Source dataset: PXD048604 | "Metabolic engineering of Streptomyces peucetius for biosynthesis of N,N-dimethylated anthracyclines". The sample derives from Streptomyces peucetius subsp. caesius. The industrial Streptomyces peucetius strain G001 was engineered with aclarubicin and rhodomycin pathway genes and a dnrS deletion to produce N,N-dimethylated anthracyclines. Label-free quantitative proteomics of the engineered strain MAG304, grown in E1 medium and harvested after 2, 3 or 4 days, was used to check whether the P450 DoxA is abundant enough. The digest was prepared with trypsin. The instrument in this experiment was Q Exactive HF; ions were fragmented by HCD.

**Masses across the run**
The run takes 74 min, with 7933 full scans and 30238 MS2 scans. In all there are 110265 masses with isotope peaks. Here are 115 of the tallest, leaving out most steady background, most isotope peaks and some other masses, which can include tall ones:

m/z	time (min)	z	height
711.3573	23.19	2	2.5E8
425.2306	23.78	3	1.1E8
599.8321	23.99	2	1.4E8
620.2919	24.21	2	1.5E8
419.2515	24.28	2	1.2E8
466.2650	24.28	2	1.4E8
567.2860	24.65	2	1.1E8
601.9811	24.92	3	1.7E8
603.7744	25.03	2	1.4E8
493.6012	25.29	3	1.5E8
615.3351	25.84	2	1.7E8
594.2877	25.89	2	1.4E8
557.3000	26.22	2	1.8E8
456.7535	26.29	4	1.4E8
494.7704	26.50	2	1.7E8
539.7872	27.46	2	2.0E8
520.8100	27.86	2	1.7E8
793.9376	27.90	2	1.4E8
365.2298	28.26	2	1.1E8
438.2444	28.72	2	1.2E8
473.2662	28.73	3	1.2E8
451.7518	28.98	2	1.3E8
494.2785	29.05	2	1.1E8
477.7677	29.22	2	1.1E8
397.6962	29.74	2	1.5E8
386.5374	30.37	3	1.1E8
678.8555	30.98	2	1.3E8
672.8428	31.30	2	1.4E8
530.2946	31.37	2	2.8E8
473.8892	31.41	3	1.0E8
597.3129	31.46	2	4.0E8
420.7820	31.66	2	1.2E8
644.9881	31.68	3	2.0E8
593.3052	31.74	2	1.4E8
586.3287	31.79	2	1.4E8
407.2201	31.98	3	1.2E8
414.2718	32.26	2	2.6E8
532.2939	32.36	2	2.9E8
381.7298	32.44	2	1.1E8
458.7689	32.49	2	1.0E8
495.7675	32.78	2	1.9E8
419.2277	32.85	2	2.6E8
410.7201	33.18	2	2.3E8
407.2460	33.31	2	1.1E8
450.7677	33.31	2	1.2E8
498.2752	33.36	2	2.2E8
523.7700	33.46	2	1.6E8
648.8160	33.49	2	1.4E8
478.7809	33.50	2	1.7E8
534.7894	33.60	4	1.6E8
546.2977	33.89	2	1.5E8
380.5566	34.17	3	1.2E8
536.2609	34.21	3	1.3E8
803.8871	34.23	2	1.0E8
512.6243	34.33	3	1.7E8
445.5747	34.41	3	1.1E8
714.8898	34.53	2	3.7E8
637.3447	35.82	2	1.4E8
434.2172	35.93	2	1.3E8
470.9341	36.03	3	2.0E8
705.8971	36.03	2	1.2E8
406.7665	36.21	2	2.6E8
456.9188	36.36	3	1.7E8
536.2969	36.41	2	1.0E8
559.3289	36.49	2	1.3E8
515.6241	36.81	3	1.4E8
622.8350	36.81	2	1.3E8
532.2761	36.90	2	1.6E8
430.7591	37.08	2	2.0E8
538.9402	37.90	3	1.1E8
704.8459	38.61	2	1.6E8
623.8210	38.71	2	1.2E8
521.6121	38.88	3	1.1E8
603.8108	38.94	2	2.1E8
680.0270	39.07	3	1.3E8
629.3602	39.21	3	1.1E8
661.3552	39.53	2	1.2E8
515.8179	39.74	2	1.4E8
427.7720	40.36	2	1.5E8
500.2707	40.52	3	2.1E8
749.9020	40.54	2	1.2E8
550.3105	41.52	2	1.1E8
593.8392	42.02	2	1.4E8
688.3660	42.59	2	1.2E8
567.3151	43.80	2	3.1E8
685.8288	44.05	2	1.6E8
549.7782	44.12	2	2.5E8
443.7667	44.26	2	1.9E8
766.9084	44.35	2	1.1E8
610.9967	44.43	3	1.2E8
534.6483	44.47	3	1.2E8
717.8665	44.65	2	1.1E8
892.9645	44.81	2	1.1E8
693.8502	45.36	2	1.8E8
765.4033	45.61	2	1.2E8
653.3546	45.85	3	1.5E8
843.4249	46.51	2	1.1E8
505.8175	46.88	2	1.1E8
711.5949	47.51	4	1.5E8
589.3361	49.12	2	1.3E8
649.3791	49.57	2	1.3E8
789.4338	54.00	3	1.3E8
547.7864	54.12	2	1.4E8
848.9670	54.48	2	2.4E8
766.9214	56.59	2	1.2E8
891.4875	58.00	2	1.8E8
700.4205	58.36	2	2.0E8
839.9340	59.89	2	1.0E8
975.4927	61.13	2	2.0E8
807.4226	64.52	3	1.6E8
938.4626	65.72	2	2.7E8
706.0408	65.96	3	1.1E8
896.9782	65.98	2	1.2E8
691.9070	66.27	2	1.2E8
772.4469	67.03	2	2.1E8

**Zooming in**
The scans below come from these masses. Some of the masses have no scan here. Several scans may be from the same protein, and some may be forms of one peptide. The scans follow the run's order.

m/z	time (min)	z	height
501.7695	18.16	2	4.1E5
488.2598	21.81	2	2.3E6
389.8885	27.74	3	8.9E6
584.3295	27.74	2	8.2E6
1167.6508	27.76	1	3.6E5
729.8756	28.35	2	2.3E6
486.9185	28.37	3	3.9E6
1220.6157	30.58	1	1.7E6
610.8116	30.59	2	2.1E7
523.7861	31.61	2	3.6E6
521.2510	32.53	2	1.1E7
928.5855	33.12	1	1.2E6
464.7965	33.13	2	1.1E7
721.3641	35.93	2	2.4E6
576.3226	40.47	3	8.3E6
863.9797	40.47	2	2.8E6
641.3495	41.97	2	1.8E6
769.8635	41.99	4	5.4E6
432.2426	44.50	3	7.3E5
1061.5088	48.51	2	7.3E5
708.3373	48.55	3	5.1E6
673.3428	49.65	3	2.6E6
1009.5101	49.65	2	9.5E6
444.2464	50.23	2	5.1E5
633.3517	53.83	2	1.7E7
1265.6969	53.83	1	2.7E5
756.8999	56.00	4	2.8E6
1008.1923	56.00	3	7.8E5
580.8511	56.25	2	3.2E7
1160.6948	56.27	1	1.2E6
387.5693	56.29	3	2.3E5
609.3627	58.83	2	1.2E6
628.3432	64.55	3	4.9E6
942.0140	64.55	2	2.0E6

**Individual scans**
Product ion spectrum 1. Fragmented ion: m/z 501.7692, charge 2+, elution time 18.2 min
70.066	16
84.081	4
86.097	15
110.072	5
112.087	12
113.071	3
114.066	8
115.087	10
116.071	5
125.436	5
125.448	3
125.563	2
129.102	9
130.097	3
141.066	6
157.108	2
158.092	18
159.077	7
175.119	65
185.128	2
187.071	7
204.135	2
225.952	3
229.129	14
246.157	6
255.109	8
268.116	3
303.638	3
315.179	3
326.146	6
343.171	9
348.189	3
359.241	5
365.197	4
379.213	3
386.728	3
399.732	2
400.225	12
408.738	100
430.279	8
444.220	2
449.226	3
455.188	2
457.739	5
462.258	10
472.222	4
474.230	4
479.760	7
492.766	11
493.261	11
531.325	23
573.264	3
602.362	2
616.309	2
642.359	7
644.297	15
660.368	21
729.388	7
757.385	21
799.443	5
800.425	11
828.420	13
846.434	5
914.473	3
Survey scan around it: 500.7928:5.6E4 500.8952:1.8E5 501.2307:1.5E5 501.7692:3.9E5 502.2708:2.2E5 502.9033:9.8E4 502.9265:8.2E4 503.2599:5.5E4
Fragment annotation: {"86.097": "imm. L/I", "112.087": "imm. R-NH3", "157.108": "y1-H2O", "158.092": "y1-NH3", "159.077": "a2", "175.119": "y1", "185.128": "LA internal", "187.071": "b2", "229.129": "y2-NH3", "246.157": "y2", "315.179": "a3", "326.146": "b3-NH3", "343.171": "b3", "399.732": "y7-H2O 2+", "400.225": "y7-NH3 2+", "408.738": "y7 2+", "444.220": "b4", "457.739": "y8-NH3 2+", "492.766": "precursor-H2O 2+", "493.261": "precursor-NH3 2+", "642.359": "y6-H2O", "660.368": "y6", "729.388": "a7", "757.385": "b7", "799.443": "y7-NH3", "800.425": "a8", "828.420": "b8", "914.473": "y8-NH3"}
Sequences that fit: {"ADRTLAEAR": "medium"}

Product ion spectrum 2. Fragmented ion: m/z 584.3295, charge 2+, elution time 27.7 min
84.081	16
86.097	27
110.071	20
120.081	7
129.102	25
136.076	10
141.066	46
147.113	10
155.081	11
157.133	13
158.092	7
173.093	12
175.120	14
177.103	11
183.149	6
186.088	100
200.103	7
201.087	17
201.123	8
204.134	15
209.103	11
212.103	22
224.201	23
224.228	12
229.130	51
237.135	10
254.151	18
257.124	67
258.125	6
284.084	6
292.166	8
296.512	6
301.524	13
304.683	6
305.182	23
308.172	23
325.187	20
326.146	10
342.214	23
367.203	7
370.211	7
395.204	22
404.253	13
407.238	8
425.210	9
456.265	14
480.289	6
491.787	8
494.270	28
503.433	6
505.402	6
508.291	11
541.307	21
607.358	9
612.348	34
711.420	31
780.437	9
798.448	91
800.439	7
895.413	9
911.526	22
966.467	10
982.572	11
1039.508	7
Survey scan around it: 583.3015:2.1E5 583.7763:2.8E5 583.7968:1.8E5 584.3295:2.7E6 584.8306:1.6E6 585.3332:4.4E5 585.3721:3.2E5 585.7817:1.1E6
Fragment annotation: {"84.081": "imm. K-NH3", "86.097": "imm. L/I", "110.071": "imm. H", "129.102": "y1-H2O", "147.113": "y1", "158.092": "a3", "186.088": "b3", "200.103": "GAA internal", "201.123": "LS internal", "204.134": "y2", "209.103": "AH internal", "229.130": "a4", "237.135": "HV internal", "257.124": "b4", "305.182": "y3", "308.172": "VAH internal", "342.214": "a5", "370.211": "b5", "395.204": "SVAH internal", "404.253": "y4", "407.238": "VAHV internal", "456.265": "y9 2+", "491.787": "y10 2+", "541.307": "y5", "612.348": "y6", "711.420": "y7", "780.437": "y8-H2O", "798.448": "y8", "911.526": "y9", "982.572": "y10"}
Sequences that fit: {"GGAALSVAHVTGK": "high"}

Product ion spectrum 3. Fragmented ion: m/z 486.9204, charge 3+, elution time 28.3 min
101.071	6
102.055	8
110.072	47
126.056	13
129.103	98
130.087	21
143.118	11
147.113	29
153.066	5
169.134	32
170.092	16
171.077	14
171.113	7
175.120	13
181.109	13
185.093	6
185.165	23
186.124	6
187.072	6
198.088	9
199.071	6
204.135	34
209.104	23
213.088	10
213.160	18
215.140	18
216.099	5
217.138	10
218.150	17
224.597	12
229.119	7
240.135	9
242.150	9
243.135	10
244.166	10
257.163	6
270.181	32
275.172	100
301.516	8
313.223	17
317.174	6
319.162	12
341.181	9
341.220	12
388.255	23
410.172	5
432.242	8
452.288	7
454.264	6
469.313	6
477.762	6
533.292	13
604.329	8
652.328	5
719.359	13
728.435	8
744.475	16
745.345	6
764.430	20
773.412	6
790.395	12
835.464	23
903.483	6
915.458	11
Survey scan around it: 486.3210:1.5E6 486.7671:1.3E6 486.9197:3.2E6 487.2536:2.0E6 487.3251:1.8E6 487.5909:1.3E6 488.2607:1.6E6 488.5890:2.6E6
Fragment annotation: {"101.071": "a1", "102.055": "imm. E", "129.103": "y1-H2O", "130.087": "y1-NH3", "147.113": "y1", "186.124": "y2-H2O", "198.088": "b2-H2O", "199.071": "b2-NH3", "204.135": "y2", "216.099": "b2", "319.162": "y3", "410.172": "b4-H2O", "432.242": "y4", "533.292": "y5", "652.328": "b6-NH3", "719.359": "y7", "790.395": "y8", "903.483": "y9"}
Sequences that fit: {"QSPDKLAGETLDGK": "high"}

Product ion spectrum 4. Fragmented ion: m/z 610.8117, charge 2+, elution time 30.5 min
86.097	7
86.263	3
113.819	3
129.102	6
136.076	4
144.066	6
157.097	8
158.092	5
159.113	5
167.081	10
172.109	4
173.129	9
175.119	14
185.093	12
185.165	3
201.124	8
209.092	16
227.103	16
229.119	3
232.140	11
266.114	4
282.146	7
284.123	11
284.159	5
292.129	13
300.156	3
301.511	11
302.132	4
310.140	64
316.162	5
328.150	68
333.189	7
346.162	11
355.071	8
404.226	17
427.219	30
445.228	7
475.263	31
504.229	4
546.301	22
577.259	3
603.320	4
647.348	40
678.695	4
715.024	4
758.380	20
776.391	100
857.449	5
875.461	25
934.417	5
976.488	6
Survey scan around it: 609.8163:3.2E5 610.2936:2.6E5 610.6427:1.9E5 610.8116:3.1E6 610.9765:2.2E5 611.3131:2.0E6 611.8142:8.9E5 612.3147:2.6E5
Fragment annotation: {"144.066": "b1", "158.092": "y1-NH3", "173.129": "TV-CO internal", "175.119": "y1", "201.124": "TV internal", "227.103": "b2-H2O", "229.119": "VE internal", "232.140": "y2", "316.162": "y3-NH3", "328.150": "b3-H2O", "333.189": "y3", "346.162": "b3", "404.226": "y4", "427.219": "b4-H2O", "445.228": "b4", "475.263": "y5", "546.301": "y6", "647.348": "y7", "758.380": "y8-H2O", "776.391": "y8", "857.449": "y9-H2O", "875.461": "y9"}
Sequences that fit: {"(ac)-TTTVETAAATGR": "high"}
Source protein: ATP synthase subunit beta (atpD, A0ABY6IBQ4)

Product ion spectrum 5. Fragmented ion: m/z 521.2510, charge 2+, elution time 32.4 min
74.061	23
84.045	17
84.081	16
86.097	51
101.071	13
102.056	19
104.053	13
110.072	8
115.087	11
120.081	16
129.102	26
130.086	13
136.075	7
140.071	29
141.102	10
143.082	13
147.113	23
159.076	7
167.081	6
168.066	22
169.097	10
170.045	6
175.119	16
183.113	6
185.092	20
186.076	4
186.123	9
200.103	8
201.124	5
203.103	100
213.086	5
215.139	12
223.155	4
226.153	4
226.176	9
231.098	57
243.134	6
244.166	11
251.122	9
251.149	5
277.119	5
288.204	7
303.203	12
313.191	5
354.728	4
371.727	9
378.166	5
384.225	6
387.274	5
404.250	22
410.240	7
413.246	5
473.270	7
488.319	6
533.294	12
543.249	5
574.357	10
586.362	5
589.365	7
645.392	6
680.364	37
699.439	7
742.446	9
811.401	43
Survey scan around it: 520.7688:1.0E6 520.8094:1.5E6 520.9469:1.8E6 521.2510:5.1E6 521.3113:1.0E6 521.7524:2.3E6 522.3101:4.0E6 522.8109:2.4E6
Fragment annotation: {"74.061": "a1", "84.045": "imm. E-H2O", "84.081": "imm. K-NH3", "102.056": "imm. E", "104.053": "imm. M", "120.081": "imm. F", "129.102": "y1-H2O", "130.086": "y1-NH3", "147.113": "y1", "159.076": "TG internal", "203.103": "a2", "213.086": "b2-H2O", "231.098": "b2", "277.119": "FE internal", "303.203": "y3", "378.166": "FET internal", "404.250": "y4", "533.294": "y5", "680.364": "y6", "811.401": "y7"}
Sequences that fit: {"TEMFETGVK": "high"}
Source protein: ATP synthase subunit beta (atpD, A0ABY6IBQ4)

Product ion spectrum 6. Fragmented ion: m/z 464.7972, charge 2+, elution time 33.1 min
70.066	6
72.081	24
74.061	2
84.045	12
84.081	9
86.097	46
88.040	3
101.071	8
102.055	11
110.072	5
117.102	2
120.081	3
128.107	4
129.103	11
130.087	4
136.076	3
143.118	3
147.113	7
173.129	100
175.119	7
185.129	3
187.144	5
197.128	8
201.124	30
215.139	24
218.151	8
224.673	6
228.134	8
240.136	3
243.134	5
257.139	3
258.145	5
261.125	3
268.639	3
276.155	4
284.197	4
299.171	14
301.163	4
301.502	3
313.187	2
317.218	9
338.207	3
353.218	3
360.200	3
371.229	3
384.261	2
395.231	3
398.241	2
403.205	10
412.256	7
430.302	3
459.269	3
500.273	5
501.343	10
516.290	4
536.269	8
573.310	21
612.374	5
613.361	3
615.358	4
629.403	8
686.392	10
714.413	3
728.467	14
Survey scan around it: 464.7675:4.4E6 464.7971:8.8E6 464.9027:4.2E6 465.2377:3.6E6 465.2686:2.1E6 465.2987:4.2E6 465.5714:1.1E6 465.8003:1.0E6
Fragment annotation: {"72.081": "imm. V", "74.061": "a1", "84.045": "imm. Q-NH3", "84.081": "imm. K-NH3", "86.097": "imm. L/I", "101.071": "imm. Q", "129.103": "y1-H2O", "130.087": "y1-NH3", "147.113": "y1", "173.129": "a2", "185.129": "AI internal", "201.124": "b2", "218.151": "y2", "228.134": "VQ internal", "284.197": "AIV internal", "299.171": "VQA internal", "313.187": "QAI internal", "317.218": "y3", "398.241": "VVQA internal", "412.256": "VQAI internal", "430.302": "y4", "501.343": "y5", "612.374": "b6", "629.403": "y6", "728.467": "y7"}
Sequences that fit: {"TVVQAIVAK": "high"}
Source protein: Membrane protein insertase YidC (yidC, A0ABY6I8F9)

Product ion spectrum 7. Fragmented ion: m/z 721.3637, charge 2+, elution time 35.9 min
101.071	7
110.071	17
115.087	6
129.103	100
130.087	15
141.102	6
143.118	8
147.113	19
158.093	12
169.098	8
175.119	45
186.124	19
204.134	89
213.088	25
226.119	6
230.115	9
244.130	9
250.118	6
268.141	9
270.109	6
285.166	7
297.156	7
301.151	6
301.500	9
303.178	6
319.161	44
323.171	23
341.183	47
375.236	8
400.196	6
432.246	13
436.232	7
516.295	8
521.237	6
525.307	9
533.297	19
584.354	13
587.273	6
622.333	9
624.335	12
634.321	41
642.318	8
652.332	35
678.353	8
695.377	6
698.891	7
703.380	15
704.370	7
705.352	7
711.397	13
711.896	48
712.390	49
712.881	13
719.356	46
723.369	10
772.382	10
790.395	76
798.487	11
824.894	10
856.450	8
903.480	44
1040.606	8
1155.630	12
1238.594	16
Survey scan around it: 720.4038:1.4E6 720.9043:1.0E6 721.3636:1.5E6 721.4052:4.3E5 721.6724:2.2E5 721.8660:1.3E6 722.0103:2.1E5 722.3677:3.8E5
Compared with scan 3, this peptide measures about 17.03 Da lighter. The peaks in common include scan 3's y1, y2, y3, y4, y5, y7, y8 and y9.
Fragment annotation: {"101.071": "imm. Q", "129.103": "y1-H2O", "130.087": "y1-NH3", "147.113": "y1", "186.124": "y2-H2O", "204.134": "y2", "213.088": "PD internal", "244.130": "DK internal", "301.151": "y3-H2O", "319.161": "y3", "341.183": "PDK internal", "432.246": "y4", "516.295": "y10 2+", "521.237": "b5-H2O", "525.307": "PDKLA internal", "533.297": "y5", "622.333": "y12 2+", "624.335": "a6", "634.321": "b6-H2O", "652.332": "b6", "695.377": "a7", "705.352": "b7-H2O", "719.356": "y7", "723.369": "b7", "772.382": "y8-H2O", "790.395": "y8", "903.480": "y9", "1238.594": "b12"}
Sequences that fit: {"(pyro)-QSPDKLAGETLDGK": "high"}
Likely co-fragmented peptide: QRDIELTPAQLR/2 at m/z 720.40, with y1 175.119, b2 285.166, b3 400.196, y5 584.354, b5 642.318, y7 798.487, b7 856.450, y9 1040.606

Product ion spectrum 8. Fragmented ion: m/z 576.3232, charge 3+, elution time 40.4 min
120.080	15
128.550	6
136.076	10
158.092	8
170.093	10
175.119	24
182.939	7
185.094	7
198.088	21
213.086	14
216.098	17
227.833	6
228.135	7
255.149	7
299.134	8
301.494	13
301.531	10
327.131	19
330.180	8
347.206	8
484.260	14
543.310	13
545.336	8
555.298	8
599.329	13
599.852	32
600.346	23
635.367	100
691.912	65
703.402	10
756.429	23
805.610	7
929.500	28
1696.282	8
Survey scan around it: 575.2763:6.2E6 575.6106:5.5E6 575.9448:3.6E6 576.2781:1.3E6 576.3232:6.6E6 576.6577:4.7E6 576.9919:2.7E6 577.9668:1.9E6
Fragment annotation: {"158.092": "y1-NH3", "175.119": "y1", "198.088": "b3-H2O", "216.098": "b3", "327.131": "b4-H2O", "543.310": "y10 2+", "545.336": "y5", "599.852": "y11 2+", "635.367": "y12 2+", "691.912": "y13 2+", "703.402": "y7", "756.429": "y14 2+", "929.500": "y9"}
Sequences that fit: {"GGTELALRPEGTASVLR": "high"}

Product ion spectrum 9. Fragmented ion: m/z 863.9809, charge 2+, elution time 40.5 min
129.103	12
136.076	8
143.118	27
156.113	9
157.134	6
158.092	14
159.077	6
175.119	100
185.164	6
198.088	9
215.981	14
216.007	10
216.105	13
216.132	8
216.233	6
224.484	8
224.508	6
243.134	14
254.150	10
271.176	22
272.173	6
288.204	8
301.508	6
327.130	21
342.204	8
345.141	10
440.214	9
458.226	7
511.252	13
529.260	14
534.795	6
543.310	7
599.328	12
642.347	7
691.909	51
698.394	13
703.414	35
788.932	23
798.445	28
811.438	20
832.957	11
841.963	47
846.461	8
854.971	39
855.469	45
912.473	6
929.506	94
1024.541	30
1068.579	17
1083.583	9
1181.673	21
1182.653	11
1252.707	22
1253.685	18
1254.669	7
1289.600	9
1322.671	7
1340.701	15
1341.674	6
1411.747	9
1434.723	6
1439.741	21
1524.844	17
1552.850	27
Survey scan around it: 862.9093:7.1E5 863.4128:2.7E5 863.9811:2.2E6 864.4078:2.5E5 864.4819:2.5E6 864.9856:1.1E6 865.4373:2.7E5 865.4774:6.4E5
Same neutral mass as scan 8, in a different charge state and at about the same time. The peaks in common include scan 8's y1, y7, y9, y10 2+ and y13 2+.
Fragment annotation: {"158.092": "y1-NH3", "159.077": "GT internal", "175.119": "y1", "198.088": "b3-H2O", "243.134": "EL internal", "271.176": "y2-NH3", "288.204": "y2", "327.130": "b4-H2O", "345.141": "b4", "440.214": "b5-H2O", "458.226": "b5", "511.252": "b6-H2O", "529.260": "b6", "534.795": "y10-NH3 2+", "543.310": "y10 2+", "642.347": "b7", "691.909": "y13 2+", "703.414": "y7", "798.445": "b8", "854.971": "precursor-H2O 2+", "855.469": "precursor-NH3 2+", "912.473": "y9-NH3", "929.506": "y9", "1024.541": "b10", "1068.579": "y10-NH3", "1181.673": "y11-NH3", "1252.707": "y12-NH3", "1322.671": "b14-H2O", "1340.701": "b14", "1411.747": "a15", "1439.741": "b15", "1524.844": "a16", "1552.850": "b16"}
Sequences that fit: {"GGTELALRPEGTASVLR": "high"}

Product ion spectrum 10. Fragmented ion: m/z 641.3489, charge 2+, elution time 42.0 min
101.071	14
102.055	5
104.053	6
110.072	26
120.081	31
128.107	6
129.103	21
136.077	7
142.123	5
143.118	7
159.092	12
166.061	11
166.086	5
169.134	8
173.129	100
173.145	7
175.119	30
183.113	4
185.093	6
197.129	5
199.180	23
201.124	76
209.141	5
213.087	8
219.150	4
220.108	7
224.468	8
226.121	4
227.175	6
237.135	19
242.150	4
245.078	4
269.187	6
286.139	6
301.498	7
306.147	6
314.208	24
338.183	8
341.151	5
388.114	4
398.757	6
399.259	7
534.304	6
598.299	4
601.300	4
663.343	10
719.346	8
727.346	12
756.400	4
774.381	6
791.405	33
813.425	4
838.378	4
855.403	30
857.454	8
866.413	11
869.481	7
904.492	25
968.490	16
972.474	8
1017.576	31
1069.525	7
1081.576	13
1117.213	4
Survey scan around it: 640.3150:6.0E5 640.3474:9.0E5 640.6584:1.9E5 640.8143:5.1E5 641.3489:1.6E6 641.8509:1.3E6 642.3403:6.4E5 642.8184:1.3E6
Fragment annotation: {"101.071": "imm. Q", "102.055": "imm. E", "104.053": "imm. M", "136.077": "imm. Y", "173.129": "a2", "175.119": "y1", "183.113": "b2-H2O", "199.180": "LI-CO internal", "201.124": "b2", "227.175": "LI internal", "242.150": "IQ internal", "314.208": "b3", "338.183": "y2", "534.304": "y4-CH4SO", "598.299": "y4", "663.343": "y5-CH4SO", "727.346": "y5", "791.405": "y6-CH4SO", "813.425": "b7-H2O", "838.378": "y6-NH3", "855.403": "y6", "904.492": "y7-CH4SO", "968.490": "y7", "1017.576": "y8-CH4SO", "1081.576": "y8"}
Sequences that fit: {"TVLIQEM(ox)IYR": "high"}
Source protein: ATP synthase subunit beta (atpD, A0ABY6IBQ4)

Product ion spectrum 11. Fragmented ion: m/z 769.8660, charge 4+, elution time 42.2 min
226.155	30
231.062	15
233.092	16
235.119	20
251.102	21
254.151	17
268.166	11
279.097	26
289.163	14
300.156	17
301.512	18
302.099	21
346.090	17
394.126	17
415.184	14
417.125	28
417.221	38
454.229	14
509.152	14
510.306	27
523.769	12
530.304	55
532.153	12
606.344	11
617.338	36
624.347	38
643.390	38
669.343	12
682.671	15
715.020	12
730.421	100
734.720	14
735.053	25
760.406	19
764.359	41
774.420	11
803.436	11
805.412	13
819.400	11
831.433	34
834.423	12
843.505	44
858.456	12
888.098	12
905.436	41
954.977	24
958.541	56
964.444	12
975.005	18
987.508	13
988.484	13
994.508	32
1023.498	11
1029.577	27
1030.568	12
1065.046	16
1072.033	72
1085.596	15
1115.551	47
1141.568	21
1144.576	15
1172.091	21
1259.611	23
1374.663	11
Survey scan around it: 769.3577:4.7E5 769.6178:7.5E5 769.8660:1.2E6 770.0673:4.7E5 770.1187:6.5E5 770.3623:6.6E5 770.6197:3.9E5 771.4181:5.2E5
Fragment annotation: {"300.156": "b3", "302.099": "ADD internal", "415.184": "b4", "523.769": "y10 2+", "530.304": "y5", "617.338": "y6", "682.671": "y19 3+", "715.020": "y20 3+", "805.412": "y23 3+", "819.400": "y15 2+", "834.423": "y24 3+", "905.436": "y17 2+", "954.977": "y18 2+", "964.444": "y27 3+", "1023.498": "y19 2+", "1072.033": "y20 2+", "1115.551": "y21 2+", "1172.091": "y22 2+"}
Sequences that fit: {"LADDC(cam)SALSPHVTALYEADRTGDSAGQVR picked at isotope +1": "high"}

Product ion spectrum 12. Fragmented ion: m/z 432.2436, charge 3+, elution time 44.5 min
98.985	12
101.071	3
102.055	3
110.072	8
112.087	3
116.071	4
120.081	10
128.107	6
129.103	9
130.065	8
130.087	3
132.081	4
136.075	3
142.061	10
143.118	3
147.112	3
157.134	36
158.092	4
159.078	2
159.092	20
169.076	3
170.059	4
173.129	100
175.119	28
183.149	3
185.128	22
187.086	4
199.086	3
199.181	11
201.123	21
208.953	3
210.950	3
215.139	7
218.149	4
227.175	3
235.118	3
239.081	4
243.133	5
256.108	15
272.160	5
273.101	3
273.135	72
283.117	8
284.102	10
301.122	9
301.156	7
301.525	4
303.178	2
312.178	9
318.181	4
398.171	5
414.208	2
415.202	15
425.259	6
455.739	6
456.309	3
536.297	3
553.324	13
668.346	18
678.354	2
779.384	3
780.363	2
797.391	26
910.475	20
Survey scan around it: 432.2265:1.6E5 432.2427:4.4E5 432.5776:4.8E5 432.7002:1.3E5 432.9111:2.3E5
Fragment annotation: {"101.071": "imm. Q", "102.055": "imm. E", "110.072": "imm. H", "112.087": "imm. R-NH3", "157.134": "LA-CO internal", "158.092": "y1-NH3", "173.129": "a2", "175.119": "y1", "185.128": "LA internal", "199.181": "LL-CO internal", "201.123": "b2", "215.139": "LE-CO internal", "227.175": "LL internal", "243.133": "LE internal", "272.160": "b3", "312.178": "y2", "425.259": "y3", "455.739": "y7 2+", "536.297": "y4-NH3", "553.324": "y4", "668.346": "y5", "779.384": "y6-H2O", "780.363": "y6-NH3", "797.391": "y6", "910.475": "y7"}
Sequences that fit: {"SLALLEDQLHR": "high"}
Source protein: Ribosomal RNA large subunit methyltransferase G (rlmG, A0ABY6I1T5)

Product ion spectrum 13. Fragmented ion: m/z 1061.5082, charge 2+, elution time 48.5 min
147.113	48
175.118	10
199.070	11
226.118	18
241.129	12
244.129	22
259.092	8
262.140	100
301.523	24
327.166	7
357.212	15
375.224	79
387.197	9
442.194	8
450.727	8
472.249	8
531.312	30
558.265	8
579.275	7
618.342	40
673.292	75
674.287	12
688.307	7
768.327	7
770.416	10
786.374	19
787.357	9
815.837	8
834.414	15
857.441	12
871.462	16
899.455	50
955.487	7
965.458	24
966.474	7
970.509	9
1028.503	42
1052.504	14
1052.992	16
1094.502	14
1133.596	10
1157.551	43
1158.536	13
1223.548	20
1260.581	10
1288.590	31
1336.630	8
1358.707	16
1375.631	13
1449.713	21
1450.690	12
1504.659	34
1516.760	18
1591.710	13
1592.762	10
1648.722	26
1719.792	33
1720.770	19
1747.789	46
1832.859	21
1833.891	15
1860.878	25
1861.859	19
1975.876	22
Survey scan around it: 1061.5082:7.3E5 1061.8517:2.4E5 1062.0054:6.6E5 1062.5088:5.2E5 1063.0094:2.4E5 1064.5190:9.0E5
Fragment annotation: {"147.113": "y1", "241.129": "b2-NH3", "244.129": "y2-H2O", "259.092": "EE internal", "262.140": "y2", "357.212": "y3-H2O", "375.224": "y3", "387.197": "b3", "531.312": "y5", "558.265": "b5", "579.275": "b10 2+", "618.342": "y6", "673.292": "b6", "688.307": "b12 2+", "786.374": "b7", "787.357": "b14-H2O 2+", "834.414": "y8", "871.462": "a8", "899.455": "b8", "965.458": "y9", "1028.503": "b9", "1052.504": "precursor-H2O 2+", "1052.992": "precursor-NH3 2+", "1094.502": "y10", "1157.551": "b10", "1223.548": "y11", "1260.581": "a11", "1288.590": "b11", "1336.630": "y12", "1375.631": "b12", "1449.713": "y13", "1504.659": "b13", "1591.710": "b14", "1648.722": "b15", "1719.792": "a16", "1747.789": "b16", "1832.859": "a17", "1860.878": "b17", "1975.876": "b18"}
Sequences that fit: {"TREGNDLIEEMSESGVIDK": "high"}
Source protein: ATP synthase subunit beta (atpD, A0ABY6IBQ4)

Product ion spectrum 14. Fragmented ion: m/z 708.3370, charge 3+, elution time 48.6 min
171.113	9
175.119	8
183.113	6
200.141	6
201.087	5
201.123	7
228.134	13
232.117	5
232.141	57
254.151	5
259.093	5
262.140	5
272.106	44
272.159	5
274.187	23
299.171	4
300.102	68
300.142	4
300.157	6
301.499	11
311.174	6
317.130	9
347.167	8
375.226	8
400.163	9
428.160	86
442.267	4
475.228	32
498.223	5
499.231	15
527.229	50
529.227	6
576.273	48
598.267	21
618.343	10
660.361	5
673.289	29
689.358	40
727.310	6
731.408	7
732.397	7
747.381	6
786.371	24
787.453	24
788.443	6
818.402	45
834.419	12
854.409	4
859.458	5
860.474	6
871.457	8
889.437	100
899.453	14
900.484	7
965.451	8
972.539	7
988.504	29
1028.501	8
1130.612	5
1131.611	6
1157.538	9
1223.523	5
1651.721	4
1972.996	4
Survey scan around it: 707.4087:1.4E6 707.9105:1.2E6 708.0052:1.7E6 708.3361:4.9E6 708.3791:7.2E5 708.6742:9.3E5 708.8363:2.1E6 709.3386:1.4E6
Fragment annotation: {"262.140": "y2", "375.226": "y3", "618.343": "y6", "673.289": "b6", "747.381": "y7", "786.371": "b7", "834.419": "y8", "871.457": "a8", "899.453": "b8", "965.451": "y9", "1028.501": "b9", "1157.538": "b10", "1223.523": "y11"}
Sequences that fit: {"TREGNDLIEEMSESGVIDK picked at isotope +1": "fairly high"}
Source protein: ATP synthase subunit beta (atpD, A0ABY6IBQ4)

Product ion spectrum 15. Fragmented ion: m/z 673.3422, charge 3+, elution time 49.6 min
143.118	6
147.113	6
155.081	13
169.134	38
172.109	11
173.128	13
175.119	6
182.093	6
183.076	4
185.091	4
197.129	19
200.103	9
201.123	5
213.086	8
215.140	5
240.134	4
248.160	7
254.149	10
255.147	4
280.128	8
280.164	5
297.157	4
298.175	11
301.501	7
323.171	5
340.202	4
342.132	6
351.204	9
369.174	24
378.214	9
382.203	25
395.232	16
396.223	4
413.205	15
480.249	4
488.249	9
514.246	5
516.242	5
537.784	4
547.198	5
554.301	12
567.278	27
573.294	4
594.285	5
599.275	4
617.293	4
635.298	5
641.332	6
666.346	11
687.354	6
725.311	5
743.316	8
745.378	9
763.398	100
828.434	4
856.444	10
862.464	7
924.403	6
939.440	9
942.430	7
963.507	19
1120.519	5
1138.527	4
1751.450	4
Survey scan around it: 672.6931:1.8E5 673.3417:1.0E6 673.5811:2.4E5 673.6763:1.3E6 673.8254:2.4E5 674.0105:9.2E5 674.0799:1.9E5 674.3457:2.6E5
Fragment annotation: {"147.113": "y1", "169.134": "PV-CO internal", "172.109": "a2", "173.128": "VT-CO internal", "182.093": "b2-H2O", "183.076": "b2-NH3", "197.129": "PV internal", "200.103": "b2", "201.123": "VT internal", "215.140": "IT internal", "248.160": "y2", "254.149": "PVG internal", "280.128": "b3-NH3", "280.164": "PVT-H2O internal", "297.157": "b3", "298.175": "PVT internal", "369.174": "PVGD internal", "378.214": "b4-H2O", "382.203": "y7 2+", "395.232": "y3", "396.223": "b4", "413.205": "PVTD internal", "480.249": "b5-NH3", "516.242": "PVGDF internal", "567.278": "y5", "594.285": "b6-H2O", "617.293": "PVGDFT internal", "666.346": "y6", "745.378": "y7-H2O", "763.398": "y7", "862.464": "y8", "924.403": "b10-H2O", "942.430": "b10", "963.507": "y9", "1138.527": "b12-H2O"}
Sequences that fit: {"QAPVTDTGDGITVPVGDFTK": "high"}

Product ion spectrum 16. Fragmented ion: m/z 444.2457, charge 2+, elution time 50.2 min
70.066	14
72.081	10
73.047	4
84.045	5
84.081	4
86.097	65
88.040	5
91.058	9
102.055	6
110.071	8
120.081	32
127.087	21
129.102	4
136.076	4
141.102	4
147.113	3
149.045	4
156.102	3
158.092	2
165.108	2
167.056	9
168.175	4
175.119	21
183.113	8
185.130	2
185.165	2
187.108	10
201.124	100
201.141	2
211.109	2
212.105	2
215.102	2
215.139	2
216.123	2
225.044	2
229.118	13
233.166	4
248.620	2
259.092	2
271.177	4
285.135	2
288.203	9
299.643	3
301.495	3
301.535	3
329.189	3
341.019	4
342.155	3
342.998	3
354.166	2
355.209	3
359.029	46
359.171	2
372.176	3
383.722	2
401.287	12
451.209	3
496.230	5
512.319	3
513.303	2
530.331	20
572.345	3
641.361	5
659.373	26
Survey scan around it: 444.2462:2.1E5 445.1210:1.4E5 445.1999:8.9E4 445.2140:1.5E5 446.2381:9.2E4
Fragment annotation: {"84.045": "imm. E-H2O", "86.097": "imm. L/I", "88.040": "a1", "102.055": "imm. E", "158.092": "y1-NH3", "175.119": "y1", "201.124": "a2", "211.109": "b2-H2O", "229.118": "b2", "259.092": "EE internal", "271.177": "y2-NH3", "288.203": "y2", "354.166": "LEE-H2O internal", "372.176": "LEE internal", "401.287": "y3", "512.319": "y4-H2O", "513.303": "y4-NH3", "530.331": "y4", "641.361": "y5-H2O", "659.373": "y5"}
Sequences that fit: {"DLEELLR": "high"}

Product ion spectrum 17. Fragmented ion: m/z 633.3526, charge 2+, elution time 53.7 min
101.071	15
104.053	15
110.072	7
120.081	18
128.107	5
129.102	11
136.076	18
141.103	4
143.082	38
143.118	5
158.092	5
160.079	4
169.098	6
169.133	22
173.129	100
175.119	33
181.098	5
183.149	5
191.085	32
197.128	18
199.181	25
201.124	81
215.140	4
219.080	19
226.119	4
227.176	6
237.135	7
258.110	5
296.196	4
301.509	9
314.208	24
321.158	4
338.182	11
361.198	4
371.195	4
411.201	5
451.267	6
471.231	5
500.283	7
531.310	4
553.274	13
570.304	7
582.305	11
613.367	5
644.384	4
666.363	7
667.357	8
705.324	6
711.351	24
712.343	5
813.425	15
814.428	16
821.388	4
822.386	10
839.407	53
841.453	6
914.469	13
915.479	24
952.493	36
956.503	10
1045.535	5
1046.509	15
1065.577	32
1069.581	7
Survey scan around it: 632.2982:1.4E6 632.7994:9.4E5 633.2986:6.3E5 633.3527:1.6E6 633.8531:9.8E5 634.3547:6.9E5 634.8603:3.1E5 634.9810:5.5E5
Relative to scan 10, the neutral mass is about 15.99 Da lighter. Recurring here: that scan's b2, b3, y1 and y2. Shifted by that mass: that scan's y4 to 582.305, y5 to 711.351, y6 to 839.407, y7 to 952.493, y8 to 1065.577.
Fragment annotation: {"101.071": "imm. Q", "104.053": "imm. M", "136.076": "imm. Y", "158.092": "y1-NH3", "173.129": "a2", "175.119": "y1", "199.181": "LI-CO internal", "201.124": "b2", "227.176": "LI internal", "258.110": "QE internal", "296.196": "b3-H2O", "314.208": "b3", "321.158": "y2-NH3", "338.182": "y2", "371.195": "IQE internal", "411.201": "y6-H2O 2+", "451.267": "y3", "582.305": "y4", "711.351": "y5", "822.386": "y6-NH3", "839.407": "y6", "952.493": "y7", "1065.577": "y8"}
Sequences that fit: {"TVLIQEMIYR": "high"}
Source protein: ATP synthase subunit beta (atpD, A0ABY6IBQ4)

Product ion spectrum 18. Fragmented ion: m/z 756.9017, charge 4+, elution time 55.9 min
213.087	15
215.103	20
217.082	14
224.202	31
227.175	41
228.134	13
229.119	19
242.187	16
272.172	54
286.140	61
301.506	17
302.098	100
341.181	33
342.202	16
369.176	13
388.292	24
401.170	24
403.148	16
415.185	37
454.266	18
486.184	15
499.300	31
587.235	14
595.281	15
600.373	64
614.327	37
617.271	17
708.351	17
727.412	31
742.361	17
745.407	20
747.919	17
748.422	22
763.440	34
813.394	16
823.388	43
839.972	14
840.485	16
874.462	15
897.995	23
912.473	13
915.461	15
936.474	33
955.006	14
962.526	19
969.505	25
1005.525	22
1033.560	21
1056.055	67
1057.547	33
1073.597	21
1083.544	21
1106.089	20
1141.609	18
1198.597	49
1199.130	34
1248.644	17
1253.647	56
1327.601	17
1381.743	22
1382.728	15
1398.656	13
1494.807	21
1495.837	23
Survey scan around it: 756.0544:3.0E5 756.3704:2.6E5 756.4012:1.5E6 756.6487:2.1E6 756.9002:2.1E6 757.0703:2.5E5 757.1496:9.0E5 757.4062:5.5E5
Fragment annotation: {"227.175": "b2", "242.187": "y2-H2O", "286.140": "LDG internal", "302.098": "DGE internal", "341.181": "PDK internal", "342.202": "b3", "388.292": "y3", "403.148": "TDDA internal", "415.185": "LDGE internal", "454.266": "PDKL internal", "600.373": "y5", "742.361": "b7", "747.919": "y13 2+", "748.422": "y13 2+ isotope", "763.440": "y6", "813.394": "b8", "839.972": "y15 2+", "874.462": "y7-NH3", "912.473": "b9", "955.006": "y17 2+", "962.526": "y8", "1005.525": "y18 2+", "1033.560": "y9", "1056.055": "y19 2+", "1057.547": "b21-H2O 2+", "1198.597": "y22 2+", "1253.647": "y11", "1381.743": "y12", "1494.807": "y13"}
Sequences that fit: {"LLDGEVDAVTTDDAILKGYAAQYPDKLK picked at isotope +2": "high"}

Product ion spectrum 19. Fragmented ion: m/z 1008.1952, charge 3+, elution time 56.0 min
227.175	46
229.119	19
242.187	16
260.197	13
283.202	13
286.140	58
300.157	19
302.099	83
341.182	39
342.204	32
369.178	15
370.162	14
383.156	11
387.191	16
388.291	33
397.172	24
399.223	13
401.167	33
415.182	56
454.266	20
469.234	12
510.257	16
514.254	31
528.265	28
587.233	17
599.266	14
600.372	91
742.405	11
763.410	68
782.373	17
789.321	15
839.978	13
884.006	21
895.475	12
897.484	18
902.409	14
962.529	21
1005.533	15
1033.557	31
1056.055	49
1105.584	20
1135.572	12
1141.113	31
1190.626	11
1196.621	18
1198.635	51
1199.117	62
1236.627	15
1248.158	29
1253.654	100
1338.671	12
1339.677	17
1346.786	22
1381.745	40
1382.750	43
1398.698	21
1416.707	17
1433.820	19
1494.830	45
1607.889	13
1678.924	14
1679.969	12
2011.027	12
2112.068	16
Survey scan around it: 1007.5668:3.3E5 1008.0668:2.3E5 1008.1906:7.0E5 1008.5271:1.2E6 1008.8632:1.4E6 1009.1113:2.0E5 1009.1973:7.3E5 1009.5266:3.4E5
Fragment annotation: {"227.175": "b2", "229.119": "LD internal", "242.187": "y2-H2O", "260.197": "y2", "286.140": "LDG internal", "300.157": "DAI internal", "302.099": "DGE internal", "341.182": "PDK internal", "342.204": "b3", "388.291": "y3", "399.223": "b4", "401.167": "DGEV internal", "415.182": "LDGE internal", "454.266": "PDKL internal", "510.257": "b5-H2O", "528.265": "b5", "600.372": "y5", "839.978": "y15 2+", "897.484": "y16 2+", "962.529": "y8", "1005.533": "y18 2+", "1033.557": "y9", "1056.055": "y19 2+", "1105.584": "y20 2+", "1141.113": "y21 2+", "1196.621": "y10", "1198.635": "y22 2+", "1236.627": "y11-NH3", "1248.158": "y23 2+", "1253.654": "y11", "1381.745": "y12", "1382.750": "y12 isotope", "1398.698": "y26 2+", "1494.830": "y13", "1607.889": "y14", "1678.924": "y15"}
Sequences that fit: {"LLDGEVDAVTTDDAILKGYAAQYPDKLK": "high"}

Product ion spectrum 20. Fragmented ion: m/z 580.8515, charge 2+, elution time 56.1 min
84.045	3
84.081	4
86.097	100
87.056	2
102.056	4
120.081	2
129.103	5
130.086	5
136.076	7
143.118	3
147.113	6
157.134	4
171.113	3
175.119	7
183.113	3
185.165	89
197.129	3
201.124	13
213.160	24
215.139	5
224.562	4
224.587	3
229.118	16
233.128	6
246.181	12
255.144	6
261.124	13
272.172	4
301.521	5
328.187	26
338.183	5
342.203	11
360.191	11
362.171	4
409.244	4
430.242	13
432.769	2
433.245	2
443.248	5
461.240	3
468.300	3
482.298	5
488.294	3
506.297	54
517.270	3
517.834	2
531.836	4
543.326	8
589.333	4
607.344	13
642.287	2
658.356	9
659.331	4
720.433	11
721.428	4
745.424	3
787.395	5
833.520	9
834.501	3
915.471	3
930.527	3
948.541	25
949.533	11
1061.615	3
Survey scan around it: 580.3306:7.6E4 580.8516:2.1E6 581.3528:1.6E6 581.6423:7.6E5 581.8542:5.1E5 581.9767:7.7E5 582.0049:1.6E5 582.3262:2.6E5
Fragment annotation: {"84.081": "imm. K-NH3", "86.097": "imm. L/I", "129.103": "y1-H2O", "130.086": "y1-NH3", "136.076": "imm. Y", "147.113": "y1", "185.165": "a2", "197.129": "LT-H2O internal", "201.124": "ID-CO internal", "213.160": "b2", "215.139": "LT internal", "229.118": "ID internal", "233.128": "PY-CO internal", "246.181": "y2", "261.124": "PY internal", "328.187": "b3", "342.203": "IDL internal", "360.191": "PYV internal", "362.171": "TPY internal", "409.244": "y3", "443.248": "DLLT internal", "461.240": "TPYV internal", "506.297": "y4", "589.333": "y5-H2O", "607.344": "y5", "720.433": "y6", "833.520": "y7", "930.527": "y8-H2O", "948.541": "y8", "1061.615": "y9"}
Sequences that fit: {"VIDLLTPYVK": "high"}
Source protein: ATP synthase subunit beta (atpD, A0ABY6IBQ4)
Likely co-fragmented peptide: LAPSFGGVNLEDISAPR/3 at m/z 581.64, with y1 175.119, y2 272.172, y4 430.242, y5 543.326, y6 658.356, y7 787.395

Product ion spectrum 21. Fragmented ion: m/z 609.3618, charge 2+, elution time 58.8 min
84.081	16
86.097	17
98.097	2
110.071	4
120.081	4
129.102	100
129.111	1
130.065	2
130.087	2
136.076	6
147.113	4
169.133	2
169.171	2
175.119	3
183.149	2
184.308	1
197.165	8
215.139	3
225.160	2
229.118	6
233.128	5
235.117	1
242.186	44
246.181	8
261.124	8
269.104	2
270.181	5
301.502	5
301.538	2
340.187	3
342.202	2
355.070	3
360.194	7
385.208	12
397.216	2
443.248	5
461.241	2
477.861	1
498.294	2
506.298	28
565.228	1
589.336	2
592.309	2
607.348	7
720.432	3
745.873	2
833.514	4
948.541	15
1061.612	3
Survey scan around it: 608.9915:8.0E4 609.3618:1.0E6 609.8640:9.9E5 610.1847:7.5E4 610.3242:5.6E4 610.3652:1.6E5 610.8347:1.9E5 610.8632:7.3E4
Relative to scan 20, this peptide measures about 57.02 Da heavier. Shared peaks include scan 20's y1, y2, y4, y5, y6, y7 and y8. Shifted by that mass: scan 20's b2 to 270.181, b3 to 385.208.
Fragment annotation: {"84.081": "imm. K-NH3", "86.097": "imm. L/I", "129.102": "a1", "130.087": "y1-NH3", "136.076": "imm. Y", "147.113": "y1", "215.139": "LT internal", "229.118": "ID internal", "233.128": "PY-CO internal", "242.186": "a2", "246.181": "y2", "261.124": "PY internal", "270.181": "b2", "342.202": "IDL internal", "360.194": "PYV internal", "385.208": "b3", "443.248": "DLLT internal", "461.241": "TPYV internal", "498.294": "b4", "506.298": "y4", "589.336": "y5-H2O", "607.348": "y5", "720.432": "y6", "833.514": "y7", "948.541": "y8"}
Sequences that fit: {"(cam)-VIDLLTPYVK": "medium"}
Source protein: ATP synthase subunit beta (atpD, A0ABY6IBQ4), if the peptide is right

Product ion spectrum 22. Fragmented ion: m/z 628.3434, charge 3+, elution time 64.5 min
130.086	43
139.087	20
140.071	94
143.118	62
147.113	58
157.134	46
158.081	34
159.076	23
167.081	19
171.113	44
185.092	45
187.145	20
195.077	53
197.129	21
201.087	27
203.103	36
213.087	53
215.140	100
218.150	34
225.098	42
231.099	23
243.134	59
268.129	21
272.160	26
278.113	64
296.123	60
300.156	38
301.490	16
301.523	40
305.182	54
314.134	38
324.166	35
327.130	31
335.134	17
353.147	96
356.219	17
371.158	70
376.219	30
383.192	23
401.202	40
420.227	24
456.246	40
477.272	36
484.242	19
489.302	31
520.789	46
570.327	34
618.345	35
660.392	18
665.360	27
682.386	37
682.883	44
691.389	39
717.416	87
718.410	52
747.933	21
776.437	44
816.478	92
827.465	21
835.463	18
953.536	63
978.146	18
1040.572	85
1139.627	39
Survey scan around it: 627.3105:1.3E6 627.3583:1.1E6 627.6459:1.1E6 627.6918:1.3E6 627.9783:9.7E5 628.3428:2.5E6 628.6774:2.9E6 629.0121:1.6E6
Fragment annotation: {"130.086": "y1-NH3", "143.118": "GI-CO internal", "147.113": "y1", "159.076": "TG internal", "171.113": "GI internal", "203.103": "a2", "213.087": "b2-H2O", "215.140": "IE-CO internal", "218.150": "y2", "225.098": "SH internal", "231.099": "b2", "243.134": "IE internal", "272.160": "TGI internal", "300.156": "GIE internal", "305.182": "y3", "314.134": "b3-H2O", "324.166": "VSH internal", "356.219": "IEI internal", "371.158": "b4-H2O", "376.219": "y4", "401.202": "TGIE internal", "477.272": "y9 2+", "484.242": "b5-H2O", "489.302": "y5", "520.789": "y10 2+", "570.327": "y11 2+", "618.345": "y6", "682.386": "y13-H2O 2+", "682.883": "y13-NH3 2+", "691.389": "y13 2+", "717.416": "y7", "747.933": "y14 2+", "776.437": "y15 2+", "816.478": "y8", "953.536": "y9", "1040.572": "y10", "1139.627": "y11"}
Sequences that fit: {"ETTGIEIVSHVVELASAK": "high"}

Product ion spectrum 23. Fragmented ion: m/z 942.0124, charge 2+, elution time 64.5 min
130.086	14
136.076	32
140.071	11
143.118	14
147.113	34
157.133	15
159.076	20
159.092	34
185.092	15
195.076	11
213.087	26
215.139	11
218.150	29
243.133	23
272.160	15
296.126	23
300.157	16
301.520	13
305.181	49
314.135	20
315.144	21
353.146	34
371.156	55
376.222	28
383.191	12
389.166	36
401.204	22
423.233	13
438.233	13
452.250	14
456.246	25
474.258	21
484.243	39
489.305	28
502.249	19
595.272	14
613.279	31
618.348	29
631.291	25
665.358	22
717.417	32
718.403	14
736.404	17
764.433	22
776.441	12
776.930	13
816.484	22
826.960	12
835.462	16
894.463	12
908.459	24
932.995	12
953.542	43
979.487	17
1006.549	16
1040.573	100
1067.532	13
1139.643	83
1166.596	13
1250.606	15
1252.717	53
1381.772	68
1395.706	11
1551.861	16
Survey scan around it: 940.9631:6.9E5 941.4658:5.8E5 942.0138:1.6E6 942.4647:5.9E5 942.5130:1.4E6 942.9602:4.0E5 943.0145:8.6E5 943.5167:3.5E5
Same neutral mass as scan 22, at another charge and at about the same time. Shared peaks include scan 22's y5, y6, y7, y8, y9, y10, y11 and y15 2+.
Fragment annotation: {"130.086": "y1-NH3", "147.113": "y1", "159.076": "TG internal", "213.087": "b2-H2O", "215.139": "IE-CO internal", "218.150": "y2", "243.133": "IE internal", "272.160": "TGI internal", "300.157": "GIE internal", "305.181": "y3", "314.135": "b3-H2O", "371.156": "b4-H2O", "376.222": "y4", "389.166": "b4", "401.204": "TGIE internal", "423.233": "VSHV internal", "474.258": "a5", "484.243": "b5-H2O", "489.305": "y5", "502.249": "b5", "613.279": "b6-H2O", "618.348": "y6", "631.291": "b6", "717.417": "y7", "776.441": "y15 2+", "816.484": "y8", "826.960": "y16 2+", "932.995": "precursor-H2O 2+", "953.542": "y9", "1040.573": "y10", "1067.532": "b10", "1139.643": "y11", "1166.596": "b11", "1252.717": "y12", "1381.772": "y13", "1551.861": "y15"}
Sequences that fit: {"ETTGIEIVSHVVELASAK": "high"}
Likely co-fragmented peptide: AGWYGVDGVAPDLMTFGK/2 at m/z 942.46, with b3 315.144, y4 452.250, y8 908.459, y9 979.487, y12 1250.606

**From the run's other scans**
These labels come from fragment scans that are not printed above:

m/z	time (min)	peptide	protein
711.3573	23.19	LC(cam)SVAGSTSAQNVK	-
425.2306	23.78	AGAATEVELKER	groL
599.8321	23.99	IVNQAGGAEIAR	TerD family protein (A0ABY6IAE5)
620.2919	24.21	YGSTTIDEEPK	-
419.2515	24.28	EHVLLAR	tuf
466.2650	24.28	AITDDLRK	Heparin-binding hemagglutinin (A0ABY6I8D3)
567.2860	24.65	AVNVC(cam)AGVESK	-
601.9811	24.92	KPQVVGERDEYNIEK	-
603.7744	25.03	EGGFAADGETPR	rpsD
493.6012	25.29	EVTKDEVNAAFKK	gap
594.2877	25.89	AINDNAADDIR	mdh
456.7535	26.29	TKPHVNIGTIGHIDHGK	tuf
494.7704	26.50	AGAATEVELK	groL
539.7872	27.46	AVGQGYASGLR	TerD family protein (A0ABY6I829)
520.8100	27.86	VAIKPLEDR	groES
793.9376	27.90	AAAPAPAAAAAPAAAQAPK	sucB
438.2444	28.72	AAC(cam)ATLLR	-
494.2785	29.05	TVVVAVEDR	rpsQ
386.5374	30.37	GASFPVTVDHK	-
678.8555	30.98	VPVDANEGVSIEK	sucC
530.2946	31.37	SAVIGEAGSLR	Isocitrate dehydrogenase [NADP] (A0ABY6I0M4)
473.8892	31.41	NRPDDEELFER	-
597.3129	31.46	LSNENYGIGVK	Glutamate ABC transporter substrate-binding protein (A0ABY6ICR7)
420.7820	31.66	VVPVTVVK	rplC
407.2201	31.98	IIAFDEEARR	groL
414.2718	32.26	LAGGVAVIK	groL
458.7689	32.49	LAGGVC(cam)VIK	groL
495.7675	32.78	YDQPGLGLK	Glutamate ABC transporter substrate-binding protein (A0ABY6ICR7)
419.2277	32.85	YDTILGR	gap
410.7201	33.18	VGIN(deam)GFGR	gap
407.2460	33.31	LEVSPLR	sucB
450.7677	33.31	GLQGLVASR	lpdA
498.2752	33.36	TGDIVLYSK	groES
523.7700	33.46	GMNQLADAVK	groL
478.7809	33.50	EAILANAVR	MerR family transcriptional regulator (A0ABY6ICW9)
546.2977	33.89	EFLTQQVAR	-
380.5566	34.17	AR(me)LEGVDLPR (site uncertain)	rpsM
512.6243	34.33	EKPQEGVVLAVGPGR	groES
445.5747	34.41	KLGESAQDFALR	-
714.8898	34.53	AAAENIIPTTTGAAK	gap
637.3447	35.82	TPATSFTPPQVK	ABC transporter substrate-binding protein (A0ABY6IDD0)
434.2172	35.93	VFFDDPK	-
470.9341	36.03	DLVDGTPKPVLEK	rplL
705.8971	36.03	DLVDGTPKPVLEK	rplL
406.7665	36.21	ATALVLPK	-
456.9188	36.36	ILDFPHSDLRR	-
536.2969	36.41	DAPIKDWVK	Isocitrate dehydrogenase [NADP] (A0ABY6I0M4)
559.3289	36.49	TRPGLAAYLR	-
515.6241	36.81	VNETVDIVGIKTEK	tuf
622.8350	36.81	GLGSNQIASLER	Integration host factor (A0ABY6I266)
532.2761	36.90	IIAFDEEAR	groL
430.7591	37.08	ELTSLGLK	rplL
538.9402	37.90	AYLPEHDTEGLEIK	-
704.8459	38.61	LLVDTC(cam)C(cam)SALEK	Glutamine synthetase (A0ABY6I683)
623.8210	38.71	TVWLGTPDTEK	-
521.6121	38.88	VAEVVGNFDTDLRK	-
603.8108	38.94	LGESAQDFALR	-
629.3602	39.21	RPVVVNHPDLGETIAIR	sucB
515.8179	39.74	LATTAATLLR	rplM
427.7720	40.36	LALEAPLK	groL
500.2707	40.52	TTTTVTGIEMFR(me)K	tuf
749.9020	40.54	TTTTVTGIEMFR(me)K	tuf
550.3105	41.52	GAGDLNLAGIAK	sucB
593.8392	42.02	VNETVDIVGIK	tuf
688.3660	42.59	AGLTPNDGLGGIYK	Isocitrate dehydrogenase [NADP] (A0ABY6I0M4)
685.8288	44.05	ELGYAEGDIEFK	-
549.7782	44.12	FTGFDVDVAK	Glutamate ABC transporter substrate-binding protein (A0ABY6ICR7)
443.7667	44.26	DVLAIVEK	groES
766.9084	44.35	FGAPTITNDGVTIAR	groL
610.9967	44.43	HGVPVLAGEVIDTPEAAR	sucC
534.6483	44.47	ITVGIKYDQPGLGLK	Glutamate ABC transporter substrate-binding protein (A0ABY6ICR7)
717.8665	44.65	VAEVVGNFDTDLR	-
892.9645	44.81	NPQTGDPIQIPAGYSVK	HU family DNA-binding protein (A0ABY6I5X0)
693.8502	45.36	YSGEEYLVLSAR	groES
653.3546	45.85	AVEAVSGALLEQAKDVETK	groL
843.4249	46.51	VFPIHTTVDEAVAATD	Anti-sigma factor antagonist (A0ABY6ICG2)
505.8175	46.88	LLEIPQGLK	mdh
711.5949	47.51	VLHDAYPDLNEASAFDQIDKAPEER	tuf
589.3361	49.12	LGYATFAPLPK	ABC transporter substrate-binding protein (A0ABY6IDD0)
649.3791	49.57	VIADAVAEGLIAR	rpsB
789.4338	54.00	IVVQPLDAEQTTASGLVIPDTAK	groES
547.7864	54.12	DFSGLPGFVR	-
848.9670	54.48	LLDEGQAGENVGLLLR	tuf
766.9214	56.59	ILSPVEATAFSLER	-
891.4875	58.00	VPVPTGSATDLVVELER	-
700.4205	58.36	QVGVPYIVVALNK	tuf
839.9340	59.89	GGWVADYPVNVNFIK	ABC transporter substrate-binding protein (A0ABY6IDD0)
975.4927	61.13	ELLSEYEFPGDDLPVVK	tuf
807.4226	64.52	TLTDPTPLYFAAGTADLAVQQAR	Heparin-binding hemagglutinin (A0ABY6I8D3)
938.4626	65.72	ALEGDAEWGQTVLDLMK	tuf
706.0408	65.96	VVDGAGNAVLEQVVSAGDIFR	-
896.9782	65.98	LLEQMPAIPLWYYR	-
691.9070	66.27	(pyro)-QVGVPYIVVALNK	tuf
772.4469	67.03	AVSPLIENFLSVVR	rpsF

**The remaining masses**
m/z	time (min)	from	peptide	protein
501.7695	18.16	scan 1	ADRTLAEAR (uncertain)	-
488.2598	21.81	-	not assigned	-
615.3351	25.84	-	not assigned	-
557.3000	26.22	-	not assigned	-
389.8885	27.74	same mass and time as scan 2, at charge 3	GGAALSVAHVTGK	-
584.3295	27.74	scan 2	GGAALSVAHVTGK	-
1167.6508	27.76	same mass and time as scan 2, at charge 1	GGAALSVAHVTGK	-
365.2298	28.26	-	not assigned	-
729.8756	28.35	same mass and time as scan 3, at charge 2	QSPDKLAGETLDGK	-
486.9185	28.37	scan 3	QSPDKLAGETLDGK	-
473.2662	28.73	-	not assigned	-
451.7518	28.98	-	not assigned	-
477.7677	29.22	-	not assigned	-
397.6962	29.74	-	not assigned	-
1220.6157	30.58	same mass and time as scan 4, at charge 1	(ac)-TTTVETAAATGR	atpD
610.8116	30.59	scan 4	(ac)-TTTVETAAATGR	atpD
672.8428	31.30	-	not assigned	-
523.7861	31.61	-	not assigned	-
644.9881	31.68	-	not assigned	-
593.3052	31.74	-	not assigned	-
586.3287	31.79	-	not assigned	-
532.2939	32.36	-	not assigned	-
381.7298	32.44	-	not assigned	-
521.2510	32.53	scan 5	TEMFETGVK	atpD
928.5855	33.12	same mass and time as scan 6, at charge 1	TVVQAIVAK	yidC
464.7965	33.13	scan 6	TVVQAIVAK	yidC
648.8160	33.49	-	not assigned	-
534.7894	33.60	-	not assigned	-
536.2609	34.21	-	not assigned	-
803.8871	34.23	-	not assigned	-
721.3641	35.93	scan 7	(pyro)-QSPDKLAGETLDGK	-
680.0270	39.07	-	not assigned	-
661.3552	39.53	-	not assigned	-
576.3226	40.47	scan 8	GGTELALRPEGTASVLR	-
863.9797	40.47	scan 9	GGTELALRPEGTASVLR	-
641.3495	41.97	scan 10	TVLIQEM(ox)IYR	atpD
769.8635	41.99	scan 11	LADDC(cam)SALSPHVTALYEADRTGDSAGQVR picked at isotope +1	-
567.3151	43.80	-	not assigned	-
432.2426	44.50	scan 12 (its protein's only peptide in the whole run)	SLALLEDQLHR	rlmG (rests on one peptide)
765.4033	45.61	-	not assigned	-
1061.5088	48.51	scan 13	TREGNDLIEEMSESGVIDK	atpD
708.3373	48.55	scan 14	TREGNDLIEEMSESGVIDK picked at isotope +1	atpD
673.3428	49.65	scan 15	QAPVTDTGDGITVPVGDFTK	-
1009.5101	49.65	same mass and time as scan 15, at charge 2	QAPVTDTGDGITVPVGDFTK	-
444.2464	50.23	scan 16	DLEELLR	-
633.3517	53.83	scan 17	TVLIQEMIYR	atpD
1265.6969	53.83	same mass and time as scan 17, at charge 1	TVLIQEMIYR	atpD
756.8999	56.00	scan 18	LLDGEVDAVTTDDAILKGYAAQYPDKLK picked at isotope +2	-
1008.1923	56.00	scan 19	LLDGEVDAVTTDDAILKGYAAQYPDKLK	-
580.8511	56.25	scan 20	VIDLLTPYVK	atpD
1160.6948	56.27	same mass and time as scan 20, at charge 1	VIDLLTPYVK	atpD
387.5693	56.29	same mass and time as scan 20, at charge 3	VIDLLTPYVK	atpD
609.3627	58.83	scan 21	(cam)-VIDLLTPYVK (uncertain)	atpD, if the peptide is right
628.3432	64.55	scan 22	ETTGIEIVSHVVELASAK	-
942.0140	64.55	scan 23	ETTGIEIVSHVVELASAK	-

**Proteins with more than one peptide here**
- Scans 4, 5, 10, 13, 14, 17 and 20: 5 peptides of ATP synthase subunit beta (atpD, A0ABY6IBQ4). These scans cover residues 2-13, 140-158, 173-182 and 200-218 of its 480 residues. Scan 21 may belong here too.